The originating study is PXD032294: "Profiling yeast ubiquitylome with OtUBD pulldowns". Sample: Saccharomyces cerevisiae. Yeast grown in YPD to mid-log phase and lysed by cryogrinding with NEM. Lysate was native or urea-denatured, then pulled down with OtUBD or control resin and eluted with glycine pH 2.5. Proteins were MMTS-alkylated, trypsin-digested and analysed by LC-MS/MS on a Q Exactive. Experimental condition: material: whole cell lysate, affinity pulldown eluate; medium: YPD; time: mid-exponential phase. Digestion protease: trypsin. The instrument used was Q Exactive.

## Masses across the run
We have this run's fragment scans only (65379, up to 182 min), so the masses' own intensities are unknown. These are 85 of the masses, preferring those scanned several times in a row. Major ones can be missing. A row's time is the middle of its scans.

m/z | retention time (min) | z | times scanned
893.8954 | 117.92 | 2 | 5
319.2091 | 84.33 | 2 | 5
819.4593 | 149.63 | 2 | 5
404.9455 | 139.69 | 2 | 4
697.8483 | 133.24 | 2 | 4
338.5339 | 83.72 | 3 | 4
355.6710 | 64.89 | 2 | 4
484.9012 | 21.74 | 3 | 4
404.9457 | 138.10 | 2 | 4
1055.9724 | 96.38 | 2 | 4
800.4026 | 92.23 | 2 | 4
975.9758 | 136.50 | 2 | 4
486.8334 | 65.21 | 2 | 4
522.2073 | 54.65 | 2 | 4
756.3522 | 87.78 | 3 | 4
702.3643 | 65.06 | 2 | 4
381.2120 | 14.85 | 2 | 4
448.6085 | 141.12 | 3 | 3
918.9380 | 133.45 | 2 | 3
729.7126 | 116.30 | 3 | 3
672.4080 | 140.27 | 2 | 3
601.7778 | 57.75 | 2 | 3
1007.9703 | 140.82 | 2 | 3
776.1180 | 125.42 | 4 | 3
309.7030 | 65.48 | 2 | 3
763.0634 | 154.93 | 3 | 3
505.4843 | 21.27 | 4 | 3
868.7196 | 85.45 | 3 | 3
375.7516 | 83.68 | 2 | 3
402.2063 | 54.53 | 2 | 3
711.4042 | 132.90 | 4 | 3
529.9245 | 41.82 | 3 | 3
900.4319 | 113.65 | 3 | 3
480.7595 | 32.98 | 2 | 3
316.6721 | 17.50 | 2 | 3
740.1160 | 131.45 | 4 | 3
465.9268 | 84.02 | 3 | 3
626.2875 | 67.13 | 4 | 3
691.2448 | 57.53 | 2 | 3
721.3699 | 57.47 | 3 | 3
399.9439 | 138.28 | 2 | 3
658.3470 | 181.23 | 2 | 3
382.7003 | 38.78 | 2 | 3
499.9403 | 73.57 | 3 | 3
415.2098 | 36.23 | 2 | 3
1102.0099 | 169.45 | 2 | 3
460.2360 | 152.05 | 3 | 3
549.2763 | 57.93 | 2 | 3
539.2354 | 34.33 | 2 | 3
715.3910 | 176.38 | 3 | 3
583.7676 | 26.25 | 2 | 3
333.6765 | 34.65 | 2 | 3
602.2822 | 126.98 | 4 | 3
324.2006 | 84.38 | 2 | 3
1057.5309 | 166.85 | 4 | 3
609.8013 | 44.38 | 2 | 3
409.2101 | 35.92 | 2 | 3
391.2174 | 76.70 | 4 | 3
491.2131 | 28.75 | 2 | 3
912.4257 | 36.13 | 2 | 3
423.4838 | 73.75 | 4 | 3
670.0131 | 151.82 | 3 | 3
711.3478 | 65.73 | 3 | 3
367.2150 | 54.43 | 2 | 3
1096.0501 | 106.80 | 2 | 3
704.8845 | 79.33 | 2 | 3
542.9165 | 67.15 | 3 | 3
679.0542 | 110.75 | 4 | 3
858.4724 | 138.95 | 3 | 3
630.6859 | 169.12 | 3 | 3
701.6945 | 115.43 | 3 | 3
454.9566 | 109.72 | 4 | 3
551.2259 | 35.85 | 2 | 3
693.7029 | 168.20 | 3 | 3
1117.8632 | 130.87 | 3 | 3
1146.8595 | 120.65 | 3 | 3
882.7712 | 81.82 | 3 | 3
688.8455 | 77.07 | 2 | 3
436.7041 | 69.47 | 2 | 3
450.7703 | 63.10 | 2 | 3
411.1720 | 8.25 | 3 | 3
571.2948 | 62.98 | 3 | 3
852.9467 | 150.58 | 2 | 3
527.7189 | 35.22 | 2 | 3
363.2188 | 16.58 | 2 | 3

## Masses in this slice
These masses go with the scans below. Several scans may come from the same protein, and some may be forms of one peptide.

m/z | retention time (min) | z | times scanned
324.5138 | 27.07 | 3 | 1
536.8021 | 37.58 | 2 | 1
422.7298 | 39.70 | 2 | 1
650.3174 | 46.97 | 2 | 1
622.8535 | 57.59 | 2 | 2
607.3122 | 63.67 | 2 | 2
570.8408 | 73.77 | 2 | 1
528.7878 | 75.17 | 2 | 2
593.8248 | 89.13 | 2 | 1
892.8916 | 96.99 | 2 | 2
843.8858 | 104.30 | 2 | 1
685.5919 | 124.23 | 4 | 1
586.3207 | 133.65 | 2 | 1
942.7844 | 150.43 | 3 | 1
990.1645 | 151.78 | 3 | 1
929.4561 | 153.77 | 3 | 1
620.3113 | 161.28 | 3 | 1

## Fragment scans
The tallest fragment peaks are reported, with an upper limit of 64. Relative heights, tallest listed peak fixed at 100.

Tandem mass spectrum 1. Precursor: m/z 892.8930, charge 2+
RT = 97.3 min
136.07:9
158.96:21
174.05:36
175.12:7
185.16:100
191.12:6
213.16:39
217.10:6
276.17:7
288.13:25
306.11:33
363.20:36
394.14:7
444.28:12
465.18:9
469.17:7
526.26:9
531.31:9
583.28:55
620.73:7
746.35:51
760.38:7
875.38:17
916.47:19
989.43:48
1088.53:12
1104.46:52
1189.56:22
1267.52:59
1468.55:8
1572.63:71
Labelled peaks: no ion series assigned
Top candidate: no peptide assigned

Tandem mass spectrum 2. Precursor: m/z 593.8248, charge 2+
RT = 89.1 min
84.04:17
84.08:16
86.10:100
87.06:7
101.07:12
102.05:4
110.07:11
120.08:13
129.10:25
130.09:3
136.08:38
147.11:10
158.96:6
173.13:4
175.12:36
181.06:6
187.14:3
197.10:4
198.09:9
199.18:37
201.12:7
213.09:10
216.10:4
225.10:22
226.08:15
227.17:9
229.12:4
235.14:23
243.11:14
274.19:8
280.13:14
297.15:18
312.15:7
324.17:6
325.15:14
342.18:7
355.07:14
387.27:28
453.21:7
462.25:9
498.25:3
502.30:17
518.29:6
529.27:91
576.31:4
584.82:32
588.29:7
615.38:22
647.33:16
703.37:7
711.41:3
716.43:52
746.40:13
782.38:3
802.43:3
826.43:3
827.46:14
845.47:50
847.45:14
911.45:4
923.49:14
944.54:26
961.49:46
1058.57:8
Labelled peaks: y1 +R at 175.12; y2 +V at 274.19; y3 +I at 387.27; y4 +D at 502.30; y5 +L at 615.38; y6 +T at 716.43; y7 +E at 845.47; y8 +V at 944.54; y9 +N at 1058.57; b2 +QN at 243.11; b3 +V at 342.18; y7-H2O at 827.46; b2-H2O at 225.10; b2-NH3 at 226.08; b3-H2O at 324.17; b3-NH3 at 325.15; b4-H2O at 453.21; b7-H2O at 782.38; a1 at 101.07; precursor-H2O 2+ at 584.82; int. VE-CO at 201.12; int. VE at 229.12; immonium E-H2O at 84.04; immonium L/I at 86.10; immonium N at 87.06; immonium E at 102.05
Top candidate: QNVETLDIVR - confident, 99%
From: Aconitate hydratase, mitochondrial (ACO1, P19414)

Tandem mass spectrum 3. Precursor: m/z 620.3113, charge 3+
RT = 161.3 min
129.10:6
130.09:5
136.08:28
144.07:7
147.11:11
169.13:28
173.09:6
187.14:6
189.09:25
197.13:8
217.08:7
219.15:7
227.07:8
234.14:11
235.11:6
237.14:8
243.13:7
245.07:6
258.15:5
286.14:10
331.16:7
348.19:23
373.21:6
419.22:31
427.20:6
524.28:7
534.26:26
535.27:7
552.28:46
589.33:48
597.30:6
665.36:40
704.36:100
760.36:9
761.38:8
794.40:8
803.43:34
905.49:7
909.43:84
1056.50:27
Labelled peaks: y1 +K at 147.11; y2 +S at 234.14; y3 +N at 348.19; y4 +A at 419.22; y6 +GI at 589.33; y7 +D at 704.36; y8 +V at 803.43; b2 +HV at 237.14; b5 +DSL at 552.28; b6 +I at 665.36; b7 +E at 794.40; b8 +D at 909.43; b9 +F at 1056.50; y1-H2O at 129.10; y1-NH3 at 130.09; y3-NH3 at 331.16; y5-NH3 2+ at 258.15; b5-H2O at 534.26; a5 at 524.28; int. ED-CO at 217.08; int. ED-H2O at 227.07; int. IE at 243.13; int. ED at 245.07; int. DGI at 286.14
Top candidate: HVDSLIEDFVDGIANSK - confident, 99%
From: Mediator of RNA polymerase II transcription subunit 21 (SRB7, P47822)

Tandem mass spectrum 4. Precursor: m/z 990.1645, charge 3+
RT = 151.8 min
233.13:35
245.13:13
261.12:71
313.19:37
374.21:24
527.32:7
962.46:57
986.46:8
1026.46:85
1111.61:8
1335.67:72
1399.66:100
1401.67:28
Labelled peaks: y9 at 1026.46; y12 +PYI at 1399.66; b3 +ALQ at 313.19; b5 +LT at 527.32; b10 at 1111.61; y12-CH4SO at 1335.67; int. PY-CO at 233.13; int. PY at 261.12; int. IPY at 374.21
Top candidate: ALQLTQQTNIENTIPYIPYVGM(ox)SSNR selected as M+1 - doubtful, 25%; alternatively ALQLTQQTNIEN(deam)TIPYIPYVGM(ox)SSNR - doubtful, 25%
A deamidated peptide is hard to tell from a heavier isotope of the unmodified one.
From: Trafficking protein particle complex subunit 23 (TRS23, Q03784), if the peptide is right

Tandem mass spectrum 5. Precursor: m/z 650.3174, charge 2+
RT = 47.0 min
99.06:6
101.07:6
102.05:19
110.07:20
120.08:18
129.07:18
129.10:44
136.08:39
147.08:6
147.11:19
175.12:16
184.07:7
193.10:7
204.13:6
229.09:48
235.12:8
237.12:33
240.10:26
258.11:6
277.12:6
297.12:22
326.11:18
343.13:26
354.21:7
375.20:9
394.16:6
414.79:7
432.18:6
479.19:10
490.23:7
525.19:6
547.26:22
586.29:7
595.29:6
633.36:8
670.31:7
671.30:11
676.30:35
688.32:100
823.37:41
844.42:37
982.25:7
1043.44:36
Labelled peaks: y1 +K at 147.11; y3 +NN at 375.20; y4 +D at 490.23; y6 +PT at 688.32; y8 +GV at 844.42; b2 +NN at 229.09; b3 +N at 343.13; y1-H2O at 129.10; y6-H2O at 670.31; y6-NH3 at 671.30; b3-NH3 at 326.11; b6-NH3 at 595.29
Top candidate: NNNIGVPTDNNK - confident, 99%
From: Serine/threonine-protein kinase STE11 (STE11, P23561)

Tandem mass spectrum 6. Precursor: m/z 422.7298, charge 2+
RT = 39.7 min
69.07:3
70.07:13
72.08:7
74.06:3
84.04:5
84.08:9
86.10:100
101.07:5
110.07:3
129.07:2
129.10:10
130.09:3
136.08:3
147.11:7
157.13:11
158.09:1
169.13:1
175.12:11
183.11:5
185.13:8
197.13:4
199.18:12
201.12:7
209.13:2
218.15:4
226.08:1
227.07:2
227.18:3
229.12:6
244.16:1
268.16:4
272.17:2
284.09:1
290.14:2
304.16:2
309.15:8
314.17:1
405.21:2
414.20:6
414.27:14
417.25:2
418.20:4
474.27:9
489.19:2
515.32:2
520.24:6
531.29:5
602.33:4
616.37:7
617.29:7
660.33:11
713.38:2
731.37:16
Labelled peaks: y1 +R at 175.12; y2 +D at 290.14; y3 +Q at 418.20; y4 +I at 531.29; y5 +E at 660.33; y6 +A at 731.37; b2 +IA at 185.13; b3 +E at 314.17; y1-NH3 at 158.09; a2 at 157.13; immonium E-H2O at 84.04; immonium L/I at 86.10; immonium Q at 101.07
Top candidate: IAEIQDR - confident, 99%
From: Heat shock protein 78, mitochondrial (HSP78, P33416)

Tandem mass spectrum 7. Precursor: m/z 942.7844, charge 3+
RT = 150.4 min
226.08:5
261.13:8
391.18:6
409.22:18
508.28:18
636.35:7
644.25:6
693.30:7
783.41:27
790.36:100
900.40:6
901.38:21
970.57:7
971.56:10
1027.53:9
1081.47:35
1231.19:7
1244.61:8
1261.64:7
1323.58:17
Labelled peaks: y3 +EDK at 391.18; y6 +SSQ at 693.30; y7 +P at 790.36; y9 +YQ at 1081.47; y11 +NQ at 1323.58; y15 2+ at 900.40; b4 at 409.22; b5 +V at 508.28; b6 +Q at 636.35; b7 +F at 783.41; b9 +PF at 1027.53; b11 +FS at 1261.64; y8-NH3 at 901.38; b11-NH3 at 1244.61; int. PSSQED at 644.25
Top candidate: LSHAVQFPFFSIENQYQPSSQEDK - fairly confident, 90%
From: Phosphatidylinositol 4,5-bisphosphate-binding protein SLM1 (SLM1, P40485)

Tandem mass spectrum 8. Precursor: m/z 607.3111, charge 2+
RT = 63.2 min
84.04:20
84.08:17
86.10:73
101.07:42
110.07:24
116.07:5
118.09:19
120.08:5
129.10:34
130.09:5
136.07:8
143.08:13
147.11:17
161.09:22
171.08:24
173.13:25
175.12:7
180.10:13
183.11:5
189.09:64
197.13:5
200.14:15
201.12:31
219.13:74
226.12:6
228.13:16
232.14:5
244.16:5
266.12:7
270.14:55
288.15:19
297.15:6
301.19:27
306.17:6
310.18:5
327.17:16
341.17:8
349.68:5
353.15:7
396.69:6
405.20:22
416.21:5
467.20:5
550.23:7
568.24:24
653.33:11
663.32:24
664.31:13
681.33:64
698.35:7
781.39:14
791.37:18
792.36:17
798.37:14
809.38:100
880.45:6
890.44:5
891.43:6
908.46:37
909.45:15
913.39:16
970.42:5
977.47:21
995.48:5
Labelled peaks: y1 +V at 118.09; y2 +T at 219.13; y3 +S at 306.17; b3 +AGH at 266.12; b4 +S at 353.15; b5 +N at 467.20; b6 +T at 568.24; b7 +L at 681.33; b7 2+ at 341.17; b8 +Q at 809.38; b8 2+ at 405.20; b9 +V at 908.46; b10 +S at 995.48; y2-H2O at 201.12; y3-H2O at 288.15; b6-H2O at 550.23; b7-H2O at 663.32; b8-H2O at 791.37; b8-NH3 at 792.36; b8-NH3 2+ at 396.69; b9-H2O at 890.44; b9-NH3 at 891.43; b10-H2O at 977.47; a2 at 101.07; a7 at 653.33; a8 at 781.39; int. ST-CO at 161.09; int. ST-H2O at 171.08; int. ST at 189.09; int. QV-CO at 200.14; int. QV at 228.13; int. SNTL at 416.21; immonium Q-NH3 at 84.04; immonium L/I at 86.10; immonium H at 110.07
Top candidate: AGHSNTLQVSTV - confident, 99%
From: Pyruvate kinase 1 (CDC19, P00549)

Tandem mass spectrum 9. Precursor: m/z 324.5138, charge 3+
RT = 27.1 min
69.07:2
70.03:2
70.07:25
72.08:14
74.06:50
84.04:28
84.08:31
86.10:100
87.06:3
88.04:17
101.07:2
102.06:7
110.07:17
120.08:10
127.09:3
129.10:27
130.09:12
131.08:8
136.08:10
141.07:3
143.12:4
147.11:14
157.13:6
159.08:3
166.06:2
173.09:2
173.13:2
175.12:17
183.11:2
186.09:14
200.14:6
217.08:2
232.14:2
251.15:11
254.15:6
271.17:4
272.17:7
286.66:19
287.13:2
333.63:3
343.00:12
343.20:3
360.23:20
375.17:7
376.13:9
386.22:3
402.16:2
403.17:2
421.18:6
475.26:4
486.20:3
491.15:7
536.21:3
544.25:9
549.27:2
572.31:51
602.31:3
Labelled peaks: y1 +R at 175.12; y2 +G at 232.14; y3 +K at 360.23; y4 +D at 475.26; y5 +P at 572.31; y5 2+ at 286.66; y6 2+ +I at 343.20; b2 +TG at 159.08; b4 +GA at 287.13; b2-H2O at 141.07; a1 at 74.06; a2 at 131.08; int. GGA at 186.09; immonium P at 70.07; immonium K-NH3 at 84.08; immonium L/I at 86.10; immonium D at 88.04
Top candidate: TGGAIPDKGR - confident, 99%
From: Zinc finger chaperone ZPR1 (ZPR1, P53303)

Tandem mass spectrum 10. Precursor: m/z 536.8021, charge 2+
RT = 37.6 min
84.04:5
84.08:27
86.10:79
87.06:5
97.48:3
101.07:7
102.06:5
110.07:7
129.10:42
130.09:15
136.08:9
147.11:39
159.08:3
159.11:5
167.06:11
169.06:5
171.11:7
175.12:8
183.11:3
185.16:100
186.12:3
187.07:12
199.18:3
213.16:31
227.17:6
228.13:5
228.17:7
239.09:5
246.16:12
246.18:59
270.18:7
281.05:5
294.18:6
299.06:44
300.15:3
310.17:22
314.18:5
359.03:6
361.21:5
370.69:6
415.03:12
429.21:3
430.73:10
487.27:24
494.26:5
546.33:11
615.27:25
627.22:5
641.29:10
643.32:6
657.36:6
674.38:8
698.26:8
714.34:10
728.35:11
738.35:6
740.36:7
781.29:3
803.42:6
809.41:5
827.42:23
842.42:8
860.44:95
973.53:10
Labelled peaks: y1 +K at 147.11; y2 +V at 246.18; y3 +D at 361.21; y5 +GK at 546.33; y6 +Q at 674.38; y7 +E at 803.42; y8 +G at 860.44; y8 2+ at 430.73; y9 +L at 973.53; y9 2+ at 487.27; b2 +VL at 213.16; b3 +G at 270.18; b8 at 827.42; y1-H2O at 129.10; y1-NH3 at 130.09; y2-H2O at 228.17; y6-NH3 at 657.36; b8-H2O at 809.41; a2 at 185.16; int. GE-CO at 159.08; int. GE-H2O at 169.06; int. LG at 171.11; int. GK at 186.12; int. GE at 187.07; int. LGE at 300.15; int. QGK at 314.18; int. QGKD at 429.21; immonium E-H2O at 84.04; immonium K-NH3 at 84.08; immonium L/I at 86.10; immonium Q at 101.07; immonium E at 102.06
Top candidate: VLGEQGKDVK - confident, 99%
From: Pyruvate kinase 1 (CDC19, P00549)

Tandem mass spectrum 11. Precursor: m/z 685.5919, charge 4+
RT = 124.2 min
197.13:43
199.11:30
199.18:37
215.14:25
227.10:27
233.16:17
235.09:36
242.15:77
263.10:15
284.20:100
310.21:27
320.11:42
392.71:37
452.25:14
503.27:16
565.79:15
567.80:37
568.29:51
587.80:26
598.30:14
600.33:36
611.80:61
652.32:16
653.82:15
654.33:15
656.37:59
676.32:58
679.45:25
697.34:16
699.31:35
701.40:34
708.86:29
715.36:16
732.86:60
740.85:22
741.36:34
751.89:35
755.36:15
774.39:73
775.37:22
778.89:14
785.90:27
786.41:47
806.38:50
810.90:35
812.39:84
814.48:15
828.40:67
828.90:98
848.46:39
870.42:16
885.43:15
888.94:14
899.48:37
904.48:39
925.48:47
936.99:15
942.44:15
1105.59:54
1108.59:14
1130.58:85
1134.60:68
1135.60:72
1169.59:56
Labelled peaks: y7 2+ at 452.25; y9 2+ +MT at 568.29; y10 2+ +S at 611.80; y11 2+ +E at 676.32; y12 2+ +L at 732.86; y13 2+ +M(ox) at 806.38; y14 2+ +Q at 870.42; b3 +LAG at 242.15; b7 at 679.45; b9 +C(mmts)A at 899.48; y13-CH4SO 2+ at 774.39
Top candidate: LAGKPVIC(mmts)ATQM(ox)LESMTYNPRPTR - fairly confident, 90%
From: Pyruvate kinase 1 (CDC19, P00549)

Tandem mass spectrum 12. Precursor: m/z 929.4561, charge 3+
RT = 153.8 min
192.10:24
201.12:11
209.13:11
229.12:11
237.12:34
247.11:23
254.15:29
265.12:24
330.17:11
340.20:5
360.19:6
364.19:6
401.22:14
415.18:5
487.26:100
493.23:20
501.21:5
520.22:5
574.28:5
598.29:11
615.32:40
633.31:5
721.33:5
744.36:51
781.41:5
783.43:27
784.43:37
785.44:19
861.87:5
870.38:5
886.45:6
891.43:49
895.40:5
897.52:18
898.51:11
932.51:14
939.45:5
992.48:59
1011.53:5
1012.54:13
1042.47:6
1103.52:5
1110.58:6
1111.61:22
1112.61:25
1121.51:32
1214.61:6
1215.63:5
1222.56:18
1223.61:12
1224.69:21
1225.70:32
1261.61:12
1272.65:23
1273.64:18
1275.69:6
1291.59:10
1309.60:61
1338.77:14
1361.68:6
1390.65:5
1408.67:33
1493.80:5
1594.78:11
Labelled peaks: no ion series assigned
Top candidate: no peptide assigned

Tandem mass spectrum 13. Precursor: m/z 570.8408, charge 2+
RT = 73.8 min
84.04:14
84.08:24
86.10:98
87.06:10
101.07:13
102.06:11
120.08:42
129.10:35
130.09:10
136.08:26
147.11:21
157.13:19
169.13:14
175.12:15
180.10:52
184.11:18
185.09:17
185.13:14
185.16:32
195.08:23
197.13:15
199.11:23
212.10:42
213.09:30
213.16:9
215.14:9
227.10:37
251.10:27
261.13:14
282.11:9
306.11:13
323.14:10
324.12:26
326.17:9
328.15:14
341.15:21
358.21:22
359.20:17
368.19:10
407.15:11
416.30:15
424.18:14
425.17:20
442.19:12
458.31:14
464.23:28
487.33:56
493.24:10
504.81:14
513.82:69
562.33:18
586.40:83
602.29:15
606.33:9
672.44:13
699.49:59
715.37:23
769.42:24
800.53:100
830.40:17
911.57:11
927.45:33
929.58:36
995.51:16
Labelled peaks: y1 +K at 147.11; y3 +LR at 416.30; y4 +A at 487.33; y5 +V at 586.40; y6 +L at 699.49; y7 +T at 800.53; y8 +E at 929.58; y9 2+ +P at 513.82; b2 +NP at 212.10; b3 +E at 341.15; b4 +T at 442.19; y1-H2O at 129.10; y1-NH3 at 130.09; y8-H2O at 911.57; y9-H2O 2+ at 504.81; b2-NH3 at 195.08; b3-H2O at 323.14; b3-NH3 at 324.12; b4-H2O at 424.18; b4-NH3 at 425.17; a1 at 87.06; a2 at 184.11; precursor-NH3 2+ at 562.33; int. AL-CO at 157.13; int. AL at 185.13; int. LV-CO at 185.16; int. TL-H2O at 197.13; int. PE-CO at 199.11; int. LV at 213.16; int. TL at 215.14; int. PE at 227.10; int. PET at 328.15; immonium E-H2O at 84.04; immonium K-NH3 at 84.08; immonium L/I at 86.10; immonium E at 102.06
Top candidate: NPETLVALRK - confident, 99%
From: Pyruvate kinase 1 (CDC19, P00549)

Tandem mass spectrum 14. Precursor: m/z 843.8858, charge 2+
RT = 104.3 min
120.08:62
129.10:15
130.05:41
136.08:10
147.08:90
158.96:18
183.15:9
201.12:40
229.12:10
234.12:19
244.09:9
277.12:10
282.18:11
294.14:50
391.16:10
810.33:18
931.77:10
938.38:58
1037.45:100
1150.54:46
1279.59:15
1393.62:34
Labelled peaks: y1 +Q at 147.08; y2 +F at 294.14; b2 +DI at 229.12; b7 at 810.33; b8 +Q at 938.38; b9 +V at 1037.45; b10 +L at 1150.54; b11 +E at 1279.59; b12 +N at 1393.62; y1-NH3 at 130.05; y2-NH3 at 277.12; y3-NH3 at 391.16; a2 at 201.12; int. EN at 244.09; immonium F at 120.08
Top candidate: DIEGEHEQVLENFQ - confident, 99%
From: Glycerol kinase (GUT1, P32190)

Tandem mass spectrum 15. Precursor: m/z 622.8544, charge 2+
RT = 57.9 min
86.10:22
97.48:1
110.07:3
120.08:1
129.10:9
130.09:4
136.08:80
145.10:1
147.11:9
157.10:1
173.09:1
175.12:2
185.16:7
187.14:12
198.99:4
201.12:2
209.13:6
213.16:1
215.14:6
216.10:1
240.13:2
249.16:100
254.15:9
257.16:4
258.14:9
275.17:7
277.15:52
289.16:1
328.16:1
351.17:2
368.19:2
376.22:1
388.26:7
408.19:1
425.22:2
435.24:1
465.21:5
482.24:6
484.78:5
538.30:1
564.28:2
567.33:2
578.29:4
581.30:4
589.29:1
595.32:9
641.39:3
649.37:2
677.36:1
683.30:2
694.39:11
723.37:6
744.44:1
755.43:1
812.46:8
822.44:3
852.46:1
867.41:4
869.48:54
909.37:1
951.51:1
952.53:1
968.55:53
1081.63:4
Labelled peaks: y1 +K at 147.11; y6 at 812.46; y7 +G at 869.48; y7 2+ at 435.24; y8 +V at 968.55; y8 2+ at 484.78; y9 +L at 1081.63; b2 +YL at 277.15; b3 +V at 376.22; b8 at 951.51; y1-H2O at 129.10; y1-NH3 at 130.09; y7-NH3 at 852.46; a2 at 249.16; int. VG at 157.10; int. LV-CO at 185.16; int. SI at 201.12; int. LV at 213.16; immonium L/I at 86.10; immonium F at 120.08; immonium Y at 136.08
Top candidate: YLVGW(kyn)SIKFK - fairly confident, 85%
From: Small ribosomal subunit protein uS3m (VAR1, P02381)

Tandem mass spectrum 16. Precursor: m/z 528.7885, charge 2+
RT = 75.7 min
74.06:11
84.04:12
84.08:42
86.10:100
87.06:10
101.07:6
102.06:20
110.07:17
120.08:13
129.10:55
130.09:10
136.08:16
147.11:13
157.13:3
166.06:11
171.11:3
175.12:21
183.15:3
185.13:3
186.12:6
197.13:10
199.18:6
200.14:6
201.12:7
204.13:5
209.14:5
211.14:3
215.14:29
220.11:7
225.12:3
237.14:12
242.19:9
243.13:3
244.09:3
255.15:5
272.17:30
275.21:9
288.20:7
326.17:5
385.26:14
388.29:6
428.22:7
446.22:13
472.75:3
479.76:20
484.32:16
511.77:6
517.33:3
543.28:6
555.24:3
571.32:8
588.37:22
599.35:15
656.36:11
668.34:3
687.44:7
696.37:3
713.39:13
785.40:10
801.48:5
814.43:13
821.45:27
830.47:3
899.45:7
Labelled peaks: y1 +R at 175.12; y2 +P at 272.17; y3 +I at 385.26; y4 +V at 484.32; y5 +D at 599.35; y6 +N at 713.39; y7 +T at 814.43; b2 +EL at 243.13; b7 at 785.40; y2-NH3 at 255.15; y6-NH3 at 696.37; b2-H2O at 225.12; b3-H2O at 326.17; b5-H2O at 555.24; a1 at 102.06; a2 at 215.14; immonium T at 74.06; immonium E-H2O at 84.04; immonium L/I at 86.10; immonium N at 87.06
Top candidate: ELTNDVIPR - confident, 99%
From: Phosphatidylinositol 4,5-bisphosphate-binding protein SLM1 (SLM1, P40485)

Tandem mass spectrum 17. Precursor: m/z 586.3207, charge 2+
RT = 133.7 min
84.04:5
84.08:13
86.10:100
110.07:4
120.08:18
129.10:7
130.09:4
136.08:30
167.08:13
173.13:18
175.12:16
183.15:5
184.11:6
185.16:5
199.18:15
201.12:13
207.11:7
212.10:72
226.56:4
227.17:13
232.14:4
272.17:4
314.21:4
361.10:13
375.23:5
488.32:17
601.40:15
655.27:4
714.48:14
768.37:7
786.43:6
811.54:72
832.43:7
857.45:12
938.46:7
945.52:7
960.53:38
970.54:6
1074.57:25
Labelled peaks: y1 +R at 175.12; y3 +VT at 375.23; y4 +L at 488.32; y5 +I at 601.40; y6 +I at 714.48; y7 +P at 811.54; y8 +C(mmts) at 960.53; y9 +N at 1074.57; b2 +PN at 212.10; b3 +C(mmts) at 361.10; a2 at 184.11; int. VT-CO at 173.13; int. II-CO at 199.18; int. VT at 201.12; int. II at 227.17; int. LVT at 314.21; immonium L/I at 86.10
Top candidate: PNC(mmts)PIILVTR - confident, 99%
From: Pyruvate kinase 1 (CDC19, P00549)

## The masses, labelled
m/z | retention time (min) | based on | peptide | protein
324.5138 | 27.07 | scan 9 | TGGAIPDKGR | ZPR1
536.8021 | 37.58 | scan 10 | VLGEQGKDVK | CDC19
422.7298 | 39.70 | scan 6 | IAEIQDR | HSP78
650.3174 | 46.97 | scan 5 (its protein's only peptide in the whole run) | NNNIGVPTDNNK | STE11 (rests on one peptide)
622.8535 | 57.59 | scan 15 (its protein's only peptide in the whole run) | YLVGW(kyn)SIKFK | VAR1 (rests on one peptide)
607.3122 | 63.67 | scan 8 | AGHSNTLQVSTV | CDC19
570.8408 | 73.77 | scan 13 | NPETLVALRK | CDC19
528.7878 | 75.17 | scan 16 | ELTNDVIPR | SLM1
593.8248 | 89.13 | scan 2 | QNVETLDIVR | ACO1
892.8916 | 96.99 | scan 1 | no label | -
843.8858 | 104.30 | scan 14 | DIEGEHEQVLENFQ | GUT1
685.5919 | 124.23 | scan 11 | LAGKPVIC(mmts)ATQM(ox)LESMTYNPRPTR | CDC19
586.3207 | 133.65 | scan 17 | PNC(mmts)PIILVTR | CDC19
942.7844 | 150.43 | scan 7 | LSHAVQFPFFSIENQYQPSSQEDK | SLM1
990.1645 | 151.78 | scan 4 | ALQLTQQTNIENTIPYIPYVGM(ox)SSNR selected as M+1 (only a guess) | TRS23, if the peptide is right
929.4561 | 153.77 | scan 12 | no label | -
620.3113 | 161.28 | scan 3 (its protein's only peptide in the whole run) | HVDSLIEDFVDGIANSK | SRB7 (rests on one peptide)

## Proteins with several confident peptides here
- Scans 7 and 16: 2 peptides of Phosphatidylinositol 4,5-bisphosphate-binding protein SLM1 (SLM1, P40485). These scans cover residues 227-250 and 288-296 of its 686 residues.
- Scans 8, 10, 11, 13 and 17: 5 peptides of Pyruvate kinase 1 (CDC19, P00549). These scans cover residues 33-42, 227-236, 289-312, 416-425 and 489-500 of its 500 residues.